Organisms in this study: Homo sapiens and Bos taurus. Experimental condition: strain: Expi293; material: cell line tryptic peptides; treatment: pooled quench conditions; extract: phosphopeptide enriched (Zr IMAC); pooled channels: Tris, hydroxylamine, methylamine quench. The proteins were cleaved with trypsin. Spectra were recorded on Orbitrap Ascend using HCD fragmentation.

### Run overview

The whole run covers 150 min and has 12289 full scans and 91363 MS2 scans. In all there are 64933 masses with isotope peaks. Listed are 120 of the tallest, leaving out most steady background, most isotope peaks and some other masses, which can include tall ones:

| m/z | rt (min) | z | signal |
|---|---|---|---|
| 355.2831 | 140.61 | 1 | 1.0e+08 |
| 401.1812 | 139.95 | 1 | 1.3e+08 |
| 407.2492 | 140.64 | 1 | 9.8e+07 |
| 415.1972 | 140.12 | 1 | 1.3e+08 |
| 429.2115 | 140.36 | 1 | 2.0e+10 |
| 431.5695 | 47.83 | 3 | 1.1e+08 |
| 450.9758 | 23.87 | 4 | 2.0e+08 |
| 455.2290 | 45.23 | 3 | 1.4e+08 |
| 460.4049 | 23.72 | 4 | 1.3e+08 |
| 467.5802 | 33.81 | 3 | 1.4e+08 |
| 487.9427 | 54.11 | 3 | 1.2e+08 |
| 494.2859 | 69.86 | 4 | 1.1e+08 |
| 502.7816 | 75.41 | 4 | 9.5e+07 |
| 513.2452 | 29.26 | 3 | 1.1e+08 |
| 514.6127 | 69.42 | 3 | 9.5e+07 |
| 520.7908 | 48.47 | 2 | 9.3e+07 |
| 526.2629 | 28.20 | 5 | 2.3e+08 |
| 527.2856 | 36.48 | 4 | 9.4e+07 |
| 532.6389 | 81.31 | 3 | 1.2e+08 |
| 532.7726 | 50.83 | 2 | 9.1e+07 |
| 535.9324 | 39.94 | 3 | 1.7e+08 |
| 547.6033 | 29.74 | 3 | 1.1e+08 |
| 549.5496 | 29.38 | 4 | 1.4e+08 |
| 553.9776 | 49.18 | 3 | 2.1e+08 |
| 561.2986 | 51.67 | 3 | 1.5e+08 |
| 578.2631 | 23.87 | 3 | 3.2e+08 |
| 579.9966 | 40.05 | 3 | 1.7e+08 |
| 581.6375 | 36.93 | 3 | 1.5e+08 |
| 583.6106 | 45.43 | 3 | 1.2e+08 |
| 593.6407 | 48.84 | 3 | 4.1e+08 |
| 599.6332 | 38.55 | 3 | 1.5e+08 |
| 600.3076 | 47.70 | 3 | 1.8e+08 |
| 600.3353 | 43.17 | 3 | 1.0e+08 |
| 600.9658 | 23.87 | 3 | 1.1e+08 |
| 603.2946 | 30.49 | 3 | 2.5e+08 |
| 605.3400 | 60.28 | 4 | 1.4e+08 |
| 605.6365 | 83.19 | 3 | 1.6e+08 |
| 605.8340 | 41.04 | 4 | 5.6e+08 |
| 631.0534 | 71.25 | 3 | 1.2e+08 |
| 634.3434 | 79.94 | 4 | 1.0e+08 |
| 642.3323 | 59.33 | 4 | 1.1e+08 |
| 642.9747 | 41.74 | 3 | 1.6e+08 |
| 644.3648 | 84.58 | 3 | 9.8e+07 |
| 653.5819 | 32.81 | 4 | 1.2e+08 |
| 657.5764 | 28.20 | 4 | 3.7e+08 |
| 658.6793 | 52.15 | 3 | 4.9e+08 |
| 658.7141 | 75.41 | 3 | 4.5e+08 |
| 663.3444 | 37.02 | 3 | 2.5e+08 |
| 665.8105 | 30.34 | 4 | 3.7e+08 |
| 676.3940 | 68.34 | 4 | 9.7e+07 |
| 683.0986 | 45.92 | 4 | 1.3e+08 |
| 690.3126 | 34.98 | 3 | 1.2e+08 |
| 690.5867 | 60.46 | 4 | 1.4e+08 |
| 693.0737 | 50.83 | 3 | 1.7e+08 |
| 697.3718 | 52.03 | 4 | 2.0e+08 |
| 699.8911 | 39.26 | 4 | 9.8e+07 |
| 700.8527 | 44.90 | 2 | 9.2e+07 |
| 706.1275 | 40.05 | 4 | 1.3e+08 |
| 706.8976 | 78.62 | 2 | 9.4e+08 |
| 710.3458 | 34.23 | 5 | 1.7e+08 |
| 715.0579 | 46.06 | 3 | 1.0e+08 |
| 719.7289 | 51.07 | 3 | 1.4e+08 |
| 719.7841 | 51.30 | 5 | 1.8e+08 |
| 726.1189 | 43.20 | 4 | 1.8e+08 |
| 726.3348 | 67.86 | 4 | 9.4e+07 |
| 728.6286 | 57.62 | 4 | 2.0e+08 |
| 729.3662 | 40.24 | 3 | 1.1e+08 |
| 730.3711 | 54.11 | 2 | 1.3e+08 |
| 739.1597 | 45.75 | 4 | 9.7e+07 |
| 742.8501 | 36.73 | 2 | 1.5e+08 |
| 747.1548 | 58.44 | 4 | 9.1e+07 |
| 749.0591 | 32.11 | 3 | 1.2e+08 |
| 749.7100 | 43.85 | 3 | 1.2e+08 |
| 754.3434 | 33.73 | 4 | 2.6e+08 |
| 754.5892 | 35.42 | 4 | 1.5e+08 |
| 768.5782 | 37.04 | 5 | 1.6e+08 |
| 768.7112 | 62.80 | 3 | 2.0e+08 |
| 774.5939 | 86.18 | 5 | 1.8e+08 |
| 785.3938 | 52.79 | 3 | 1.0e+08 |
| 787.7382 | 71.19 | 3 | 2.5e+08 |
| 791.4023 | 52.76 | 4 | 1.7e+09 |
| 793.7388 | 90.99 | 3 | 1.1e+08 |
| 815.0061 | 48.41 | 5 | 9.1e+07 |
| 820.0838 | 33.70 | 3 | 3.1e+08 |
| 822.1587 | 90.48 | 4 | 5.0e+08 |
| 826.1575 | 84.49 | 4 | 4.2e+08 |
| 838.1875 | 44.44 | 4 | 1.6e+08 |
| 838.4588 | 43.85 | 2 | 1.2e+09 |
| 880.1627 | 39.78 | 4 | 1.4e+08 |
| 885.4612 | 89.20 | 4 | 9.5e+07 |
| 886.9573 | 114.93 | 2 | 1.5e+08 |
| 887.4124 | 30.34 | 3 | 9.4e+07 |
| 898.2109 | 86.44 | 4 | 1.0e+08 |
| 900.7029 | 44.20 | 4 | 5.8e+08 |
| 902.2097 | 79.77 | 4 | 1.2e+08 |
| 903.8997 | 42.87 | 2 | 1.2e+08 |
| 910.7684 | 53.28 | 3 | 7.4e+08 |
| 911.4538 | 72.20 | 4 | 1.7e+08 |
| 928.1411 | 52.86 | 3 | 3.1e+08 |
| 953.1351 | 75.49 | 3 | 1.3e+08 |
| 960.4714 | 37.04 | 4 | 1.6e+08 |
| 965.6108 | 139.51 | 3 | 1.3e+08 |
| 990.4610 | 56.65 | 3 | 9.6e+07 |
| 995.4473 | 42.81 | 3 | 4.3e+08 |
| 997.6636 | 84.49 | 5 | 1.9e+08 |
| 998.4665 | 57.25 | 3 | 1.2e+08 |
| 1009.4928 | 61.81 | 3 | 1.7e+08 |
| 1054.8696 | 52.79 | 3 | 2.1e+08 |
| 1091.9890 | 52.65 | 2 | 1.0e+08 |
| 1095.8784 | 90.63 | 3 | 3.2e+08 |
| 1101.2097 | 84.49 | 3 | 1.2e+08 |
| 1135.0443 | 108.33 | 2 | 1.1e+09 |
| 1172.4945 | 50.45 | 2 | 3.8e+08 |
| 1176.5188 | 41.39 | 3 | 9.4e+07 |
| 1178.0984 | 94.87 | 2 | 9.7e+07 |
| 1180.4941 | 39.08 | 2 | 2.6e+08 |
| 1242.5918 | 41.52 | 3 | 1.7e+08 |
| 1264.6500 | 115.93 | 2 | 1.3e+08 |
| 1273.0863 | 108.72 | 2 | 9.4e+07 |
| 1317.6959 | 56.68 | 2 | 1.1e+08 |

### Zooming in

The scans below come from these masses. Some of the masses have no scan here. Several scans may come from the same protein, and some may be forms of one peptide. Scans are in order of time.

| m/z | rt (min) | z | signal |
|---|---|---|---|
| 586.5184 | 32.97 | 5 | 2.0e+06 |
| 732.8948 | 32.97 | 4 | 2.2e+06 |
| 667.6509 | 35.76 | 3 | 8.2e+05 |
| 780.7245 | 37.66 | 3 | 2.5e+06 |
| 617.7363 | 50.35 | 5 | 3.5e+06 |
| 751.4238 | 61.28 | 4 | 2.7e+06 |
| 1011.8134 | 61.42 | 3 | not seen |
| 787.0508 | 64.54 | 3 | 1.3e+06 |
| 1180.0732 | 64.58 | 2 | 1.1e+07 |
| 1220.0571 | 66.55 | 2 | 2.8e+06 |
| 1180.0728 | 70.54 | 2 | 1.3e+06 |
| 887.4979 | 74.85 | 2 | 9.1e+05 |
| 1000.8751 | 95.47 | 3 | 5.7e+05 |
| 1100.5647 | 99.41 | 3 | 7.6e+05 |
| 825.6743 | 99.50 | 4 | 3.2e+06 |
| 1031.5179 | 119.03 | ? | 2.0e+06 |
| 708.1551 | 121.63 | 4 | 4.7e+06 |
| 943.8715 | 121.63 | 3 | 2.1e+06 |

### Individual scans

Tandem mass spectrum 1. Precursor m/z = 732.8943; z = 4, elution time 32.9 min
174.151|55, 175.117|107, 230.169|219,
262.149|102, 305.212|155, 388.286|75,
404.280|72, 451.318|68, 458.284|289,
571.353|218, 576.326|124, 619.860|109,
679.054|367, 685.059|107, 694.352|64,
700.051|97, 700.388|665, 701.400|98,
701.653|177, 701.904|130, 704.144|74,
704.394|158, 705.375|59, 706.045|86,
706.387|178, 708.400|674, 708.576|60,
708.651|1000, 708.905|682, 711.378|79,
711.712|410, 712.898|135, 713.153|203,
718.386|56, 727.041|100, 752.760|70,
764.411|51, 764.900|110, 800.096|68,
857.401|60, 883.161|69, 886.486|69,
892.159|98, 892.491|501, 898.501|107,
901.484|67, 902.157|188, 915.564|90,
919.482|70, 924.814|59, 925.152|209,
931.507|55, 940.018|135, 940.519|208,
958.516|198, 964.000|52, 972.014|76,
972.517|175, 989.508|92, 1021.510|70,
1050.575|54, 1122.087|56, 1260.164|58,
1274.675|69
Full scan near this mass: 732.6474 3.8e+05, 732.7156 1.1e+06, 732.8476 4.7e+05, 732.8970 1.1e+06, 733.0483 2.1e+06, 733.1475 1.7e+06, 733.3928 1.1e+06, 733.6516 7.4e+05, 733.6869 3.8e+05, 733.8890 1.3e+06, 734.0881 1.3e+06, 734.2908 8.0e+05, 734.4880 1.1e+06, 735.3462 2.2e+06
Fragment annotation: y1+ +K(+304.21) = 451.32 | y5+ = 915.56 | y5++ = 458.28 | b1+ +(+304.21)-V = 404.28 | b3+ +GD = 576.33 | b6++ +TEK(+304.21) = 619.86 | b12-H3PO4++ = 958.52 | tag ion = 305.21
Ranked matches:
1. (+304.21)-VGDTEK(+304.21)PEPERS(+79.97)PPNRK(+304.21), 0.90

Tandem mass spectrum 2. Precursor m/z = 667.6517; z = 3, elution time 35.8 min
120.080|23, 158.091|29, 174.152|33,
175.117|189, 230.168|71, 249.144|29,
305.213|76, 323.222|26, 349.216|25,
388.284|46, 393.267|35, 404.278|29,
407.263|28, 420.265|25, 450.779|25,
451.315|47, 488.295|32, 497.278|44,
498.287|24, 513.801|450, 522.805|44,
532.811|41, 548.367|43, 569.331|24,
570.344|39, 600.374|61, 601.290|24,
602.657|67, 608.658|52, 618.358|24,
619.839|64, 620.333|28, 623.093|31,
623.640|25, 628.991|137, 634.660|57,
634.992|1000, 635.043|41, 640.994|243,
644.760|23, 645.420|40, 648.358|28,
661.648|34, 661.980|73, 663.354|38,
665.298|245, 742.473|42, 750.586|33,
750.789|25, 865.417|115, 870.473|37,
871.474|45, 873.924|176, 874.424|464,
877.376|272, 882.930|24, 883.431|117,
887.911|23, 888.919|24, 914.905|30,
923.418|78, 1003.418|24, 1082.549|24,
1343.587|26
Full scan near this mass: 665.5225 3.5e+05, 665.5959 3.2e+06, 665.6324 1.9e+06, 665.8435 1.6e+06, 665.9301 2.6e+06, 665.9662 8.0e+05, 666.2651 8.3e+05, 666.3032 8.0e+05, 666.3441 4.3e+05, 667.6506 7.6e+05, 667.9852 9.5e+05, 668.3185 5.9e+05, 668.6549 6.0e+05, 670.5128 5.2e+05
Fragment annotation: y1+ +R = 175.12 | y6+ = 665.30 | y8+ +PD = 877.38 | b1+ +(+304.21)-V = 404.28 | b5++ = 407.26 | b6++ +S = 450.78 | y1-NH3+ = 158.09 | y10-H3PO4+ = 1003.42 | y14-H3PO4+ = 1343.59 | b3-NH3+ = 600.37 | b4-NH3++ = 349.22 | b8-H3PO4++ = 513.80 | b10-H3PO4++ = 619.84 | b11-H3PO4++ = 663.35 | precursor-H3PO4+++ = 634.99 | precursor-H2O+++ = 661.65 | precursor-NH3+++ = 661.98 | tag ion = 305.21
Ranked matches:
1. (+304.21)-VRGPVSGS(+79.97)PDSMNASR, 0.98

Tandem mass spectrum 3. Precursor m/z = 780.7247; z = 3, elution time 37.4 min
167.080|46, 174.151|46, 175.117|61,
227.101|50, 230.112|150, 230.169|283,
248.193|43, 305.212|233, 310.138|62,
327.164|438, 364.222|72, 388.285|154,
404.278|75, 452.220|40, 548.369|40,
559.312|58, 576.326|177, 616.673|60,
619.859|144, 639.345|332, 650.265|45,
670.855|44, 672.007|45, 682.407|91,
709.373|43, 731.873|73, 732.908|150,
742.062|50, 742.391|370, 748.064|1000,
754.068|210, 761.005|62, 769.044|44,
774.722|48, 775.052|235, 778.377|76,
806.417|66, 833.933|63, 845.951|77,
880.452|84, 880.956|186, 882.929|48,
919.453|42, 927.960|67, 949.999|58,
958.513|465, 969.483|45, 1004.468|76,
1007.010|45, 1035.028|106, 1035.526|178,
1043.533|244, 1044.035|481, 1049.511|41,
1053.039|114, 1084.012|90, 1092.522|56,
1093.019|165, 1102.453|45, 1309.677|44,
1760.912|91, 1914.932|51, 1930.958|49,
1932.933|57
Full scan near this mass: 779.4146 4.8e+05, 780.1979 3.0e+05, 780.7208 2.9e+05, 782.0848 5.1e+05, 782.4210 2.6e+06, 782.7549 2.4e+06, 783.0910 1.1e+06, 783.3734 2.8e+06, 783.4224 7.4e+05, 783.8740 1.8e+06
Compared with scan 1, the neutral mass is about 588.40 Da lighter. Recurring here: that scan's b1+, b3+ and b6++. Shifted by that mass: scan 1's y5+ to 327.16 (y3+ here).
Fragment annotation: y2+ +PN = 230.11 | y3+ +P = 327.16 | y5+ +RS(+79.97) = 650.27 | y9+ = 1102.45 | y12++ +TEK(+304.21) = 882.93 | b1+ +(+304.21)-V = 404.28 | b3+ +GD = 576.33 | b5+ +TE = 806.42 | b6++ +K(+304.21) = 619.86 | b8++ +PE = 732.91 | b10++ +PE = 845.95 | y3-NH3+ = 310.14 | y7-H3PO4+ = 778.38 | y9-H3PO4+ = 1004.47 | y12-H3PO4++ = 833.93 | b12-H3PO4++ = 958.51 | precursor-H3PO4+++ = 748.06 | precursor-H2O+++ = 774.72 | precursor-NH3+++ = 775.05 | int PE = 227.10 | tag ion = 305.21
Ranked matches:
1. (+304.21)-VGDTEK(+304.21)PEPERS(+79.97)PPN, 0.99

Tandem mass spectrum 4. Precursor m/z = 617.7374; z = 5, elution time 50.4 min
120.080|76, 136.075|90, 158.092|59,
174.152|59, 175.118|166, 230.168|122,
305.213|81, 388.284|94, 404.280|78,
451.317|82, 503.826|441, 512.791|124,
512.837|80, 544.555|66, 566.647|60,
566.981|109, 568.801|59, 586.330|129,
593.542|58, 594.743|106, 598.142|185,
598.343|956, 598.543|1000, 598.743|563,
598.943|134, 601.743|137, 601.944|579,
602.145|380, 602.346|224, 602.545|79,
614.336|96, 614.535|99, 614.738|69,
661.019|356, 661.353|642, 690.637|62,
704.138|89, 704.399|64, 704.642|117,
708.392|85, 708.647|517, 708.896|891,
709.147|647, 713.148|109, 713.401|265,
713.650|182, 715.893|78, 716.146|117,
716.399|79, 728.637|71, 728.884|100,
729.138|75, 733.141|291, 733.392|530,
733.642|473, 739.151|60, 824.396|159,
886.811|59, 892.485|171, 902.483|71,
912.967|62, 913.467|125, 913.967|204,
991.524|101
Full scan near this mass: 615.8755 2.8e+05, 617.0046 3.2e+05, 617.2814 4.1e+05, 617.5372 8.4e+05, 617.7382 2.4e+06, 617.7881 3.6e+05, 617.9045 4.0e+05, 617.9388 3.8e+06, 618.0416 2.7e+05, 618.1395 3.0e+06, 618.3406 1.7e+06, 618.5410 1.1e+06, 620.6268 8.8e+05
Fragment annotation: y1+ +R = 175.12 | y8+ = 824.40 | y13+++ = 566.65 | y16+++ +PGE = 661.02 | b1+ +(+304.21)-V = 404.28 | y1-NH3+ = 158.09 | b4-H3PO4++ = 503.83 | precursor-H3PO4^5 = 598.14 | precursor-NH3^5 = 614.34 | Imm-F = 120.08 | Imm-Y = 136.08 | tag ion = 305.21 | y13+++ isotope = 566.98 | precursor-NH3^5 isotope = 614.54 | precursor-NH3^5 2nd isotope = 614.74 | y16+++ isotope = 661.35
Ranked matches:
1. (+304.21)-VTK(+304.21)S(+79.97)PGETSK(+304.21)PRPFAGGGYR, 0.55
2. (+304.21)-VTK(+304.21)SPGETS(+79.97)K(+304.21)PRPFAGGGYR, 0.15
3. (+304.21)-VT(+79.97)K(+304.21)SPGETSK(+304.21)PRPFAGGGYR, 0.10
4. (+304.21)-VTK(+304.21)SPGET(+79.97)SK(+304.21)PRPFAGGGYR, 0.10
The fragments leave the site open.

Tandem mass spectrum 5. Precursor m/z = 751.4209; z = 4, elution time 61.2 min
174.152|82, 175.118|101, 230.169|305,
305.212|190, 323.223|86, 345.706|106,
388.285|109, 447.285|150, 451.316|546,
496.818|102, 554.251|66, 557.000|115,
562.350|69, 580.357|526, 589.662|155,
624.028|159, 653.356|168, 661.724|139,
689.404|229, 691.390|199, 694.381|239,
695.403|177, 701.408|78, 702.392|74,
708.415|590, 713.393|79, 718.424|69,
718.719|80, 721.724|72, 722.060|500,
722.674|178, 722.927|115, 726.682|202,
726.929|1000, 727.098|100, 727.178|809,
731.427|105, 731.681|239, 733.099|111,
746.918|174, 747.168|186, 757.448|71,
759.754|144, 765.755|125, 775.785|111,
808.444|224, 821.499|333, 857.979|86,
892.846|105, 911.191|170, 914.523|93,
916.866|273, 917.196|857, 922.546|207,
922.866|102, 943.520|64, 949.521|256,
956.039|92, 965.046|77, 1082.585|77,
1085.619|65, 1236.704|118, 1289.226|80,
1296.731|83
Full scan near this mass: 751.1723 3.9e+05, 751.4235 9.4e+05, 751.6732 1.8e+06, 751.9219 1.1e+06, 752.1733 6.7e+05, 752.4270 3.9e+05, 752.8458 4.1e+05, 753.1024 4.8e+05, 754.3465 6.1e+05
Fragment annotation: y1+ +K(+304.21) = 451.32 | y2+ +E = 580.36 | y3+ +Q = 708.42 | y4+ +L = 821.50 | y5+ +T = 922.55 | y8+ +SNL = 1236.70 | b7+++ = 589.66 | b10+++ +SNL = 694.38 | b12+++ +TL = 765.76 | b13+++ +Q = 808.44 | y2-H2O+ = 562.35 | y3-NH3+ = 691.39 | y3-H2O++ = 345.71 | b3-H3PO4++ = 447.29 | b4-H3PO4++ = 496.82 | b11-H2O++ = 1082.59 | precursor-H3PO4++++ = 726.93 | precursor-H2O++++ = 746.92 | precursor-NH3++++ = 747.17 | tag ion = 305.21 | precursor-H3PO4++++ isotope = 727.18
Ranked matches:
1. (+304.21)-S(+79.97)K(+304.21)SVK(+304.21)EDSNLTLQEK(+304.21), 0.60
2. (+304.21)-SK(+304.21)S(+79.97)VK(+304.21)EDSNLTLQEK(+304.21), 0.40
The fragments leave the site open.

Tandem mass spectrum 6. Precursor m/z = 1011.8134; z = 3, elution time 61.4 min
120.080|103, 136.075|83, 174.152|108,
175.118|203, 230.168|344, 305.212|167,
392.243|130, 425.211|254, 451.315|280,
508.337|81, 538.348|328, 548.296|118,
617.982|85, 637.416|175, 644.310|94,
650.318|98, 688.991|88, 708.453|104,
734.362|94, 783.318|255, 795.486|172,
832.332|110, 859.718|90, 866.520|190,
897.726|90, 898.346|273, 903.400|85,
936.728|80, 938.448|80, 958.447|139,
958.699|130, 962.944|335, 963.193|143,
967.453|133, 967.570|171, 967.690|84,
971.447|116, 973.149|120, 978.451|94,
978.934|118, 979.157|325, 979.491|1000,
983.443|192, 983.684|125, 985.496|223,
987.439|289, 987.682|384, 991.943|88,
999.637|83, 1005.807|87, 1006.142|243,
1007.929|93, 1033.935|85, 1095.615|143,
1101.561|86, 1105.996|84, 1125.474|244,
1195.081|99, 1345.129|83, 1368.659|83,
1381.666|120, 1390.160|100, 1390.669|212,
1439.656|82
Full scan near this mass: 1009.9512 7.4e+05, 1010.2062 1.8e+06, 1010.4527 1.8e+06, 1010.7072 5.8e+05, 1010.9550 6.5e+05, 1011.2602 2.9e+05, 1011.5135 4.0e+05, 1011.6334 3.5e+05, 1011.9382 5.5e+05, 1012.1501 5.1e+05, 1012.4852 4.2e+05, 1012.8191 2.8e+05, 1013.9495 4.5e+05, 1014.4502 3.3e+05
Fragment annotation: y1+ +K(+304.21) = 451.32 | y2+ +S = 538.35 | y3+ +V = 637.42 | y4+ +A = 708.45 | y5+ +S = 795.49 | y6+ +A = 866.52 | y7+ +T = 967.57 | y8+ +Q = 1095.62 | y18++ = 1101.56 | b1+ +(+304.21)-S = 392.24 | b5+ = 832.33 | b16++ = 1033.94 | b3-H3PO4+ = 548.30 | b5-H3PO4+ = 734.36 | b7-H3PO4+ = 938.45 | precursor-H3PO4+++ = 979.16 | precursor-H2O+++ = 1005.81 | precursor-NH3+++ = 1006.14 | Imm-F = 120.08 | tag ion = 305.21 | precursor-H3PO4+++ isotope = 979.49
Ranked matches:
1. (+304.21)-SSS(+79.97)ADFGTFNTSQSHQTASAVSK(+304.21), 0.60
2. (+304.21)-SS(+79.97)SADFGTFNTSQSHQTASAVSK(+304.21), 0.35
The fragments leave the site open.

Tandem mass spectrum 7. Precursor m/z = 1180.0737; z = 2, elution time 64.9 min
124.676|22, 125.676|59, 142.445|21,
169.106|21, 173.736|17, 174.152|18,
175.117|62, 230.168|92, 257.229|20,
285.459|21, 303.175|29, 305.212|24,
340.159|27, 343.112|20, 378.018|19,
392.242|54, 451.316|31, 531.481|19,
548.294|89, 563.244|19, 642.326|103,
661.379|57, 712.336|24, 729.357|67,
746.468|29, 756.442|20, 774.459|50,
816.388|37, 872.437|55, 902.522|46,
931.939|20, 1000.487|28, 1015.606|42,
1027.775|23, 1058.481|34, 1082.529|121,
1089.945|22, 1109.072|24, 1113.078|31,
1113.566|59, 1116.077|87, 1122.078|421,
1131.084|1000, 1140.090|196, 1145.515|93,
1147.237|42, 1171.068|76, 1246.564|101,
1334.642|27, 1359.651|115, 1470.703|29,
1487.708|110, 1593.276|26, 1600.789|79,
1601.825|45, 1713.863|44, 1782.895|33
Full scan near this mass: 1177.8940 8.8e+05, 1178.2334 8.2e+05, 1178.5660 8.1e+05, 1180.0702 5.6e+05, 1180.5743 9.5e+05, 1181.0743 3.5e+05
Fragment annotation: y1+ +R = 175.12 | y2+ +Q = 303.18 | y5+ +PNQ = 642.33 | y6+ +S = 729.36 | y7+ +S = 816.39 | y9+ +QN = 1058.48 | y10+ +S = 1145.52 | y11+ +T = 1246.56 | y12+ +L = 1359.65 | y13+ +Q = 1487.71 | y14+ +I = 1600.79 | y15+ +L = 1713.86 | b1+ +(+304.21)-S = 392.24 | b5+ = 872.44 | b6+ +Q = 1000.49 | y6-NH3+ = 712.34 | y16-H3PO4+ = 1782.90 | y16-H2O++ = 931.94 | b3-H3PO4+ = 548.29 | b4-H3PO4+ = 661.38 | b5-H3PO4+ = 774.46 | b6-H3PO4+ = 902.52 | b7-H3PO4+ = 1015.61 | precursor-H3PO4++ = 1131.08 | precursor-H2O++ = 1171.07 | int PNQ = 340.16 | tag ion = 305.21
Ranked matches:
1. (+304.21)-SSS(+79.97)LIQLTSQNSSPNQQR, 0.85
2. (+304.21)-SS(+79.97)SLIQLTSQNSSPNQQR, 0.15
The fragments leave the site open.

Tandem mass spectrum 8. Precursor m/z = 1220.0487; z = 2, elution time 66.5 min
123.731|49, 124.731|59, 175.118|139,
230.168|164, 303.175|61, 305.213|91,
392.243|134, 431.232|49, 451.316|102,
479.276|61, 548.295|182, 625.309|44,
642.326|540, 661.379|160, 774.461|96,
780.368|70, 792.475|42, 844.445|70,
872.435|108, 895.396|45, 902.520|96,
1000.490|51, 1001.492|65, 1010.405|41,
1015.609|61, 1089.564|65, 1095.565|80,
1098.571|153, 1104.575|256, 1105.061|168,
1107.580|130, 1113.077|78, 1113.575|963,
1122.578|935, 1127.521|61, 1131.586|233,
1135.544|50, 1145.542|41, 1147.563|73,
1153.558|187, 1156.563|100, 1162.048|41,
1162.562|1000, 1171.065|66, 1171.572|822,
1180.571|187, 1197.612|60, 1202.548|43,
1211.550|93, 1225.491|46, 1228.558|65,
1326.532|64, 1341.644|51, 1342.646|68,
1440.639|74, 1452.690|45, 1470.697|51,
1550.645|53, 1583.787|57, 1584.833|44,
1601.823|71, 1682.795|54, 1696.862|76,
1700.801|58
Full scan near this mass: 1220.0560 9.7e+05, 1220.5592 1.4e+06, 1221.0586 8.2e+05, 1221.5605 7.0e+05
Relative to scan 7, this peptide measures about 79.95 Da heavier. Recurring here: scan 7's b1+, b5+, b6+, y1+, y2+ and y5+. Moved by the same mass: scan 7's y10+ to 1225.49, y11+ to 1326.53.
Fragment annotation: y1+ +R = 175.12 | y2+ +Q = 303.18 | y3+ +Q = 431.23 | y5+ +PN = 642.33 | y8+ +NSS(+79.97) = 1010.41 | y10+ +SQ = 1225.49 | y11+ +T = 1326.53 | b1+ +(+304.21)-S = 392.24 | b2+ +S = 479.28 | b5+ +S(+79.97)LI = 872.44 | b6+ +Q = 1000.49 | b7+ +L = 1113.58 | y10-H3PO4+ = 1127.52 | y11-H3PO4+ = 1228.56 | y12-H3PO4+ = 1341.64 | y13-NH3+ = 1550.65 | b3-H3PO4+ = 548.30 | b4-H3PO4+ = 661.38 | b5-H3PO4+ = 774.46 | b6-H3PO4+ = 902.52 | b7-H3PO4+ = 1015.61 | b7-H2O+ = 1095.57 | a5+ = 844.45 | precursor-H3PO4++ = 1171.07 | precursor-NH3++ = 1211.55 | tag ion = 305.21 | y12-H3PO4+ isotope = 1342.65
Ranked matches:
1. (+304.21)-SSS(+79.97)LIQLTSQNSS(+79.97)PNQQR, 0.85
2. (+304.21)-SSS(+79.97)LIQLTSQNS(+79.97)SPNQQR, 0.05
The fragments leave the site open.

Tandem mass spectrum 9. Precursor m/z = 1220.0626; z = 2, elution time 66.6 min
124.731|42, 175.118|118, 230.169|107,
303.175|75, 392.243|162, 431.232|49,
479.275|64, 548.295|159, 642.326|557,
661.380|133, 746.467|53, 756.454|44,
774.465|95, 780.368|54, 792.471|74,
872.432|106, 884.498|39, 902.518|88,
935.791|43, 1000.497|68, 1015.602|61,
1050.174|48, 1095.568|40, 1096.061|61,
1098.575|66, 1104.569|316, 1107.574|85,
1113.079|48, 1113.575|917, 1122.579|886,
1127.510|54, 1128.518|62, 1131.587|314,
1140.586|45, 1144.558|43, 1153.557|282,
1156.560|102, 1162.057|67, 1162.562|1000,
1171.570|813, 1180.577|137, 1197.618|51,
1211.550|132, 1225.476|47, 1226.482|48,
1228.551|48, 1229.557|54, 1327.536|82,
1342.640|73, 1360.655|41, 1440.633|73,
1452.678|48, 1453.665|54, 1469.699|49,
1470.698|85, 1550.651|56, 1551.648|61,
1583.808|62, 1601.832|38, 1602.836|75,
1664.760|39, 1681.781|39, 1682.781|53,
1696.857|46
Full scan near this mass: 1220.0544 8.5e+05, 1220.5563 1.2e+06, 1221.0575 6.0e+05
The same precursor as scan 8 and at about the same time. Shared peaks include that scan's b5+, b6+, b7+, y1+, y2+, y3+, y5+ and y10+.
Fragment annotation: y1+ +R = 175.12 | y2+ +Q = 303.18 | y3+ +Q = 431.23 | y5+ +PN = 642.33 | y10+ = 1225.48 | b1+ +(+304.21)-S = 392.24 | b2+ +S = 479.28 | b5+ +S(+79.97)LI = 872.43 | b6+ +Q = 1000.50 | b7+ +L = 1113.58 | y10-H3PO4+ = 1127.51 | y11-H3PO4+ = 1228.55 | y13-H3PO4+ = 1469.70 | y13-NH3+ = 1550.65 | b3-H3PO4+ = 548.30 | b4-H3PO4+ = 661.38 | b5-H3PO4+ = 774.47 | b6-H3PO4+ = 902.52 | b7-H3PO4+ = 1015.60 | b7-H2O+ = 1095.57 | precursor-NH3++ = 1211.55 | y10-H3PO4+ isotope = 1128.52 | y10+ isotope = 1226.48 | y11-H3PO4+ isotope = 1229.56 | y13-H3PO4+ isotope = 1470.70 | y13-NH3+ isotope = 1551.65
Ranked matches:
1. (+304.21)-SSS(+79.97)LIQLTSQNSS(+79.97)PNQQR, 0.80
2. (+304.21)-SSS(+79.97)LIQLTS(+79.97)QNSSPNQQR, 0.10
3. (+304.21)-SSS(+79.97)LIQLTSQNS(+79.97)SPNQQR, 0.05
The fragments leave the site open.

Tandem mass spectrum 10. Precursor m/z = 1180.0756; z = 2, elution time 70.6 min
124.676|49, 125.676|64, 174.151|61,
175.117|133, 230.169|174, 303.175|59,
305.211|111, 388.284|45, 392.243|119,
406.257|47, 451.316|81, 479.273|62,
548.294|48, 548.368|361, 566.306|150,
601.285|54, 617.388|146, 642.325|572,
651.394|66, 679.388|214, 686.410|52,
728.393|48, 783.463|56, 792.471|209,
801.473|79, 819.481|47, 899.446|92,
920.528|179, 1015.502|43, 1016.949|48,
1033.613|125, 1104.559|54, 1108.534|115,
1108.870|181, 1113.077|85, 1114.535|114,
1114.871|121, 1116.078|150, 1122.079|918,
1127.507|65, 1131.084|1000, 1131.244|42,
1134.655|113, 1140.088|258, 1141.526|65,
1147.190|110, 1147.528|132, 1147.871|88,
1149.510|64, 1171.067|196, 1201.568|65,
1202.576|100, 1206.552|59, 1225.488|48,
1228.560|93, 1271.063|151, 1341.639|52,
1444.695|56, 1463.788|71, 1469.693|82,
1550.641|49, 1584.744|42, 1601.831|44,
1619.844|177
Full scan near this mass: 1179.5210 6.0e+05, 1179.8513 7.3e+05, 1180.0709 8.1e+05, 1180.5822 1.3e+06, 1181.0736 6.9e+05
The same precursor as scan 7, but 6 min later. A modification may sit on another residue here, which would move the fragments between the two sites. Shared peaks include scan 7's b1+, y1+, y2+ and y5+.
Fragment annotation: y1+ +R = 175.12 | y2+ +Q = 303.18 | y5+ +PNQ = 642.33 | y10+ = 1225.49 | b1+ +(+304.21)-S = 392.24 | b2+ +S = 479.27 | b3+ +S = 566.31 | b4+ +L = 679.39 | b5+ +I = 792.47 | b6+ +Q = 920.53 | b7+ +L = 1033.61 | b8+ +T = 1134.66 | b11+ +SQN = 1463.79 | y10-H3PO4+ = 1127.51 | y11-H3PO4+ = 1228.56 | y12-H3PO4+ = 1341.64 | y13-H3PO4+ = 1469.69 | y13-NH3+ = 1550.64 | b3-H2O+ = 548.29 | b13-H3PO4+ = 1619.84 | a4+ = 651.39 | precursor-H3PO4++ = 1131.08 | precursor-H2O++ = 1171.07 | tag ion = 305.21
Ranked matches:
1. (+304.21)-SSSLIQLTSQNSS(+79.97)PNQQR, 0.90
2. (+304.21)-SSSLIQLTSQNS(+79.97)SPNQQR, 0.05
The fragments leave the site open.

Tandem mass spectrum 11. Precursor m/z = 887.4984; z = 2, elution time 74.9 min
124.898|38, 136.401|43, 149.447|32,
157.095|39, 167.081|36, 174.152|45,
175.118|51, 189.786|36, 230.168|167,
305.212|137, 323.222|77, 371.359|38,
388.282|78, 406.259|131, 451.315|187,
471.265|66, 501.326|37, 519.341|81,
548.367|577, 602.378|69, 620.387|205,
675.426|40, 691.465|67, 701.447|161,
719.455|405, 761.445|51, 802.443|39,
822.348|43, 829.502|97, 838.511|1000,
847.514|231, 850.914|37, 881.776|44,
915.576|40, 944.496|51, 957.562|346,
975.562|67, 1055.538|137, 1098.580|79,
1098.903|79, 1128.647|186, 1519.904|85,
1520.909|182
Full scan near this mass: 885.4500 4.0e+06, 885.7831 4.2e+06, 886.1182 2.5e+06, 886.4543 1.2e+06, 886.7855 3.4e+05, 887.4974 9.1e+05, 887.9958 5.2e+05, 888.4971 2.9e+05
Fragment annotation: y1+ +K(+304.21) = 451.32 | y2+ +P = 548.37 | y7+ = 1055.54 | b1+ +(+304.21)-T = 406.26 | b2+ +I = 519.34 | b3+ +T = 620.39 | b4+ +V = 719.46 | b6+ +PV = 915.58 | y5-H3PO4+ = 761.45 | y7-H3PO4+ = 957.56 | b2-H2O+ = 501.33 | b3-H2O+ = 602.38 | b4-H2O+ = 701.45 | b9-H3PO4+ = 1128.65 | a4+ = 691.47 | precursor-H3PO4++ = 838.51 | tag ion = 305.21
Ranked matches:
1. (+304.21)-TITVPVSGS(+79.97)PK(+304.21), 0.85
2. (+304.21)-TITVPVS(+79.97)GSPK(+304.21), 0.15
The fragments leave the site open.

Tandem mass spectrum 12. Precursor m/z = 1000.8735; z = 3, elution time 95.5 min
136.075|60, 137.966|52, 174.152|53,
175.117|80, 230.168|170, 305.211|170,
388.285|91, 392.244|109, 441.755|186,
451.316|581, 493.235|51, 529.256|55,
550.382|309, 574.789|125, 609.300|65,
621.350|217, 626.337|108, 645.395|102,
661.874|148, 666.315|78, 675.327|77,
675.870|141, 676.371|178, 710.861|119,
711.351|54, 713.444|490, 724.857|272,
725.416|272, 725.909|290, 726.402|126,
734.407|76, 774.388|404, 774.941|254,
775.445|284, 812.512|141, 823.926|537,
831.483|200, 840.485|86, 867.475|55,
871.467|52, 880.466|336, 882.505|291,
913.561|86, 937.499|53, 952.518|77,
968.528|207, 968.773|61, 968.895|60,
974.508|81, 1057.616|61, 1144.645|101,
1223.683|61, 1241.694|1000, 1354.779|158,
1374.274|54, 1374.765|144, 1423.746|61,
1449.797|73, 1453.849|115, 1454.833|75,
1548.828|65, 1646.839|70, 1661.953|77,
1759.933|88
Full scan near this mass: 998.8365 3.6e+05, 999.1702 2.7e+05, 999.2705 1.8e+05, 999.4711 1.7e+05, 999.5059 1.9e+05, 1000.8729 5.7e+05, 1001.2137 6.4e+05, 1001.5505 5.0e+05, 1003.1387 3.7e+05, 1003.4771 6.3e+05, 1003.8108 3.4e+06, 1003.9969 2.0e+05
Fragment annotation: y1+ +K(+304.21) = 451.32 | y2+ +V = 550.38 | y3+ +Y = 713.44 | y4+ +V = 812.51 | y5+ +T = 913.56 | y7+ +GS = 1057.62 | y8+ +S = 1144.65 | y9+ +P = 1241.69 | y9++ = 621.35 | y10+ +L = 1354.78 | y11+ +V = 1453.85 | b1+ +(+304.21)-S = 392.24 | b3+ +PR = 645.40 | b8++ = 574.79 | b10++ +SN = 675.33 | b11++ +V = 724.86 | b12++ +V = 774.39 | b13+ +V = 1646.84 | b13++ = 823.93 | b14+ +L = 1759.93 | b14++ = 880.47 | y9-H2O+ = 1223.68 | b4-NH3+ = 725.42 | b6-H3PO4+ = 882.51 | b6-H3PO4++ = 441.76 | b9-H2O++ = 609.30 | b10-H3PO4++ = 626.34 | b10-H2O++ = 666.32 | b11-H3PO4++ = 675.87 | b12-H3PO4+ = 1449.80 | b13-H3PO4++ = 774.94 | b14-H3PO4+ = 1661.95 | b14-H3PO4++ = 831.48 | b14-H2O++ = 871.47 | int PSGSTV = 529.26 | Imm-Y = 136.08 | tag ion = 305.21 | b11-H3PO4++ isotope = 676.37 | b13-H3PO4++ isotope = 775.45
Ranked matches:
1. (+304.21)-SPRPAS(+79.97)PASNVVVLPSGSTVYVK(+304.21), 0.99

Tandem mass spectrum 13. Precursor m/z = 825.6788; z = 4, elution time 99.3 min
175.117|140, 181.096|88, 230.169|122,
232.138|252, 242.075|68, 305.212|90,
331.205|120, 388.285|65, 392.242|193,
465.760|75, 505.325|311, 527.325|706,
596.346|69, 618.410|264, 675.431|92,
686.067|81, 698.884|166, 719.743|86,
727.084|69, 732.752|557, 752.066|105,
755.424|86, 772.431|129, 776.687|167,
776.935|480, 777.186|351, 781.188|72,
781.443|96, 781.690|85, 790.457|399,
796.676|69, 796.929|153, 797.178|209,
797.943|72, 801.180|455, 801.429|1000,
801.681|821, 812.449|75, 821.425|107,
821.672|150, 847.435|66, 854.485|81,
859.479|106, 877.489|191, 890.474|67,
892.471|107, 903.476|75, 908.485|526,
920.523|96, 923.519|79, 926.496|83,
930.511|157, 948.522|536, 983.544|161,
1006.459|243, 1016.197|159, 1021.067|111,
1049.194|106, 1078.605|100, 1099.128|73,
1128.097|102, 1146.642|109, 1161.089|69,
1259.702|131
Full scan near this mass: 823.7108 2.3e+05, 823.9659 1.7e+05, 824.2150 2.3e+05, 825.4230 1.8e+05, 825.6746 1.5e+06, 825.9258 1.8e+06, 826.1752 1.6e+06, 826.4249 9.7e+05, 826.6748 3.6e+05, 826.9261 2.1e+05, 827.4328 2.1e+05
Fragment annotation: y1+ +R = 175.12 | y2+ +G = 232.14 | y3+ +V = 331.21 | y5+ +PV = 527.33 | y9+ = 1006.46 | b1+ +(+304.21)-S = 392.24 | b2+ +L = 505.33 | b3+ +L = 618.41 | b4+ +G = 675.43 | b5+ +D = 790.46 | b6+ +S = 877.49 | b7+ +A = 948.52 | b10+ +PTL = 1259.70 | b11++ +H = 698.88 | b12++ +L = 755.42 | b13++ +N = 812.45 | b14+++ +K(+304.21) = 686.07 | y6-H3PO4+ = 596.35 | y9-H3PO4+ = 908.49 | y14-H3PO4++ = 903.48 | b6-H2O+ = 859.48 | b7-H2O+ = 930.51 | a7+ = 920.52 | precursor-H3PO4++++ = 801.18 | precursor-NH3++++ = 821.43 | tag ion = 305.21 | precursor-H3PO4++++ isotope = 801.43 | precursor-H3PO4++++ 2nd isotope = 801.68 | precursor-NH3++++ isotope = 821.67
Ranked matches:
1. (+304.21)-SLLGDSAPTLHLNK(+304.21)GT(+79.97)PSQS(+79.97)PVVGR, 0.95

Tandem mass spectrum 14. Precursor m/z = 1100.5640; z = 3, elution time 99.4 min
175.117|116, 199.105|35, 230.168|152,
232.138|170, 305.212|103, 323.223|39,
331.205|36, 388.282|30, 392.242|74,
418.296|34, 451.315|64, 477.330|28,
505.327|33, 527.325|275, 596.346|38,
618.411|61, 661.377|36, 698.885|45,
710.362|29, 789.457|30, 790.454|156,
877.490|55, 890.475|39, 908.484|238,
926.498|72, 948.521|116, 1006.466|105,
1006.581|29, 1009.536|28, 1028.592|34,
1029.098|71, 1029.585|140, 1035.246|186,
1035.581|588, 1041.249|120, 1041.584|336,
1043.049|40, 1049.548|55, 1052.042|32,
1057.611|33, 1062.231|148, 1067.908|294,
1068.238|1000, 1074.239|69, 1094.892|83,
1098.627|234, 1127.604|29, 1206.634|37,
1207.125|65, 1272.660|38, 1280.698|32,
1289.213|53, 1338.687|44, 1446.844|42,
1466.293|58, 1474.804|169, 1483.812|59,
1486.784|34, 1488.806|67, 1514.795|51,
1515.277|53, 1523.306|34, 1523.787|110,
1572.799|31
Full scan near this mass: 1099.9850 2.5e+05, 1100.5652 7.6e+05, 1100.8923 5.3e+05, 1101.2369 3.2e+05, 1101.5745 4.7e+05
The same neutral mass as scan 13, at another charge and at about the same time. The peaks in common include that scan's b6+, b7+, b11++, y1+, y2+, y3+, y5+ and y9+.
Fragment annotation: y1+ +R = 175.12 | y2+ +G = 232.14 | y3+ +V = 331.21 | y5+ +PV = 527.33 | y9+ = 1006.47 | b1+ +(+304.21)-S = 392.24 | b2+ +L = 505.33 | b3+ +L = 618.41 | b5+ +GD = 790.45 | b6+ +S = 877.49 | b7+ +A = 948.52 | b11++ = 698.89 | b14++ +LNK(+304.21) = 1028.59 | y6-H3PO4+ = 596.35 | y9-H3PO4+ = 908.48 | y20-H3PO4++ = 1206.63 | b16-H3PO4++ = 1098.63 | a2+ = 477.33 | precursor-H3PO4+++ = 1067.91 | precursor-NH3+++ = 1094.89 | tag ion = 305.21 | b14++ isotope = 1029.10 | precursor-H3PO4+++ isotope = 1068.24
Ranked matches:
1. (+304.21)-SLLGDSAPTLHLNK(+304.21)GT(+79.97)PSQS(+79.97)PVVGR, 0.95

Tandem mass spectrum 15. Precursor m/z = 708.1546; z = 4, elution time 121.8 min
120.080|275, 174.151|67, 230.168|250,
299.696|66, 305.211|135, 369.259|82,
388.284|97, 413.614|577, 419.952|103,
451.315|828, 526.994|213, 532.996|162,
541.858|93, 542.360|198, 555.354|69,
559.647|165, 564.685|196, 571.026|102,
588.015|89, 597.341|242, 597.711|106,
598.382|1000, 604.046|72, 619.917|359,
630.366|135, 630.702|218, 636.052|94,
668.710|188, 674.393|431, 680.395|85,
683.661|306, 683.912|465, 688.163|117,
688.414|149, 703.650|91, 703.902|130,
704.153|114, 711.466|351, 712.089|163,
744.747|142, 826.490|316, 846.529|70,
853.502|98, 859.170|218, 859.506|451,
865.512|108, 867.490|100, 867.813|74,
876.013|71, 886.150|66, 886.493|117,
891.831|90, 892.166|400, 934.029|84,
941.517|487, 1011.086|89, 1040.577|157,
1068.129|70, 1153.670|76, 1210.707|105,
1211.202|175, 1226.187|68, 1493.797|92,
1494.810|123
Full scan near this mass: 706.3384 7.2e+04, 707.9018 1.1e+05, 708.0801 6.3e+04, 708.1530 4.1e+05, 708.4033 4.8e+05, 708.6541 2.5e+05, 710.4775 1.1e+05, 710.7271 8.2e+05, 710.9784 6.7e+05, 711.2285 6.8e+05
Fragment annotation: y1+ +K(+304.21) = 451.32 | y2+ +F = 598.38 | y2++ = 299.70 | y3+ +L = 711.47 | y4+ +D = 826.49 | y5+ +D = 941.52 | y6+ +V = 1040.58 | y7+ +L = 1153.67 | y10+ +PNE = 1493.80 | b1++ +(+304.21)-K(+304.21) = 369.26 | b6+++ = 559.65 | b7+++ +L = 597.34 | b8+++ +V = 630.37 | b9+++ +D = 668.71 | b11+++ +DL = 744.75 | b3-H3PO4++ = 619.92 | b7-H3PO4++ = 846.53 | b10-H3PO4++ = 1011.09 | precursor-H3PO4++++ = 683.66 | precursor-H2O++++ = 703.65 | precursor-NH3++++ = 703.90 | Imm-F = 120.08 | tag ion = 305.21 | b8+++ isotope = 630.70 | precursor-H3PO4++++ isotope = 683.91 | precursor-NH3++++ isotope = 704.15 | y10+ isotope = 1494.81
Ranked matches:
1. (+304.21)-K(+304.21)K(+304.21)S(+79.97)PNELVDDLFK(+304.21), 0.99

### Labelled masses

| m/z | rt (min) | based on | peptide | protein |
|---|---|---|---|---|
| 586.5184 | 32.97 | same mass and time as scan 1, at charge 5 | (+304.21)-VGDTEK(+304.21)PEPERS(+79.97)PPNRK(+304.21) | C9orf78 |
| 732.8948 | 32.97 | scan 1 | (+304.21)-VGDTEK(+304.21)PEPERS(+79.97)PPNRK(+304.21) | C9orf78 |
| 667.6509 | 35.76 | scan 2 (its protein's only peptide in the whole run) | (+304.21)-VRGPVSGS(+79.97)PDSMNASR | IKBKB (rests on one peptide) |
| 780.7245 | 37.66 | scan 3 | (+304.21)-VGDTEK(+304.21)PEPERS(+79.97)PPN | C9orf78 |
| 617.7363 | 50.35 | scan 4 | (+304.21)-VTK(+304.21)S(+79.97)PGETSK(+304.21)PRPFAGGGYR (site uncertain) | NSFL1C |
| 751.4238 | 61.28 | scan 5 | (+304.21)-S(+79.97)K(+304.21)SVK(+304.21)EDSNLTLQEK(+304.21) (site uncertain) | IQGAP1 |
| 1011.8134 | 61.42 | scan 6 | (+304.21)-SSS(+79.97)ADFGTFNTSQSHQTASAVSK(+304.21) (site uncertain) | AGFG1 |
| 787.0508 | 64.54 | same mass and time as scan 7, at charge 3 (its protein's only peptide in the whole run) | (+304.21)-SSS(+79.97)LIQLTSQNSSPNQQR (site uncertain) | CPSF4 (rests on one peptide) |
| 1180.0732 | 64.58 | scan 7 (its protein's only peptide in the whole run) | (+304.21)-SSS(+79.97)LIQLTSQNSSPNQQR (site uncertain) | CPSF4 (rests on one peptide) |
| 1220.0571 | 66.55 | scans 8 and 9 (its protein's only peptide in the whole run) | (+304.21)-SSS(+79.97)LIQLTSQNSS(+79.97)PNQQR (site uncertain) | CPSF4 (rests on one peptide) |
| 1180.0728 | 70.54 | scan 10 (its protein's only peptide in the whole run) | (+304.21)-SSSLIQLTSQNSS(+79.97)PNQQR (site uncertain) | CPSF4 (rests on one peptide) |
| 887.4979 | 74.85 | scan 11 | (+304.21)-TITVPVSGS(+79.97)PK(+304.21) (site uncertain) | EMSY |
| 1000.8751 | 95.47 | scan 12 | (+304.21)-SPRPAS(+79.97)PASNVVVLPSGSTVYVK(+304.21) | EMSY |
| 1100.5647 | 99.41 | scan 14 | (+304.21)-SLLGDSAPTLHLNK(+304.21)GT(+79.97)PSQS(+79.97)PVVGR | AGFG1 |
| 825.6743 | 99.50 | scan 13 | (+304.21)-SLLGDSAPTLHLNK(+304.21)GT(+79.97)PSQS(+79.97)PVVGR | AGFG1 |
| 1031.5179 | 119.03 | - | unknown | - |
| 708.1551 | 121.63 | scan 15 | (+304.21)-K(+304.21)K(+304.21)S(+79.97)PNELVDDLFK(+304.21) | NSFL1C |
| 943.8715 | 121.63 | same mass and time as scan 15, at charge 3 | (+304.21)-K(+304.21)K(+304.21)S(+79.97)PNELVDDLFK(+304.21) | NSFL1C |

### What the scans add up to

- Scans 1 and 3: 2 peptides of Splicing factor C9orf78 (C9orf78, Q9NZ63). These scans cover residues 250-266 of its 289 residues.
- Scans 4 and 15: 2 peptides of NSFL1 cofactor p47 (NSFL1C, Q9UNZ2). These scans cover residues 112-124 and 137-156 of its 370 residues.
- Scans 6, 13 and 14: 2 peptides of Arf-GAP domain and FG repeat-containing protein 1 (AGFG1, P52594). These scans cover residues 162-186 and 291-313 of its 562 residues.
- Scans 11 and 12: 2 peptides of BRCA2-interacting transcriptional repressor EMSY (EMSY, Q7Z589). These scans cover residues 168-190 and 230-240 of its 1322 residues.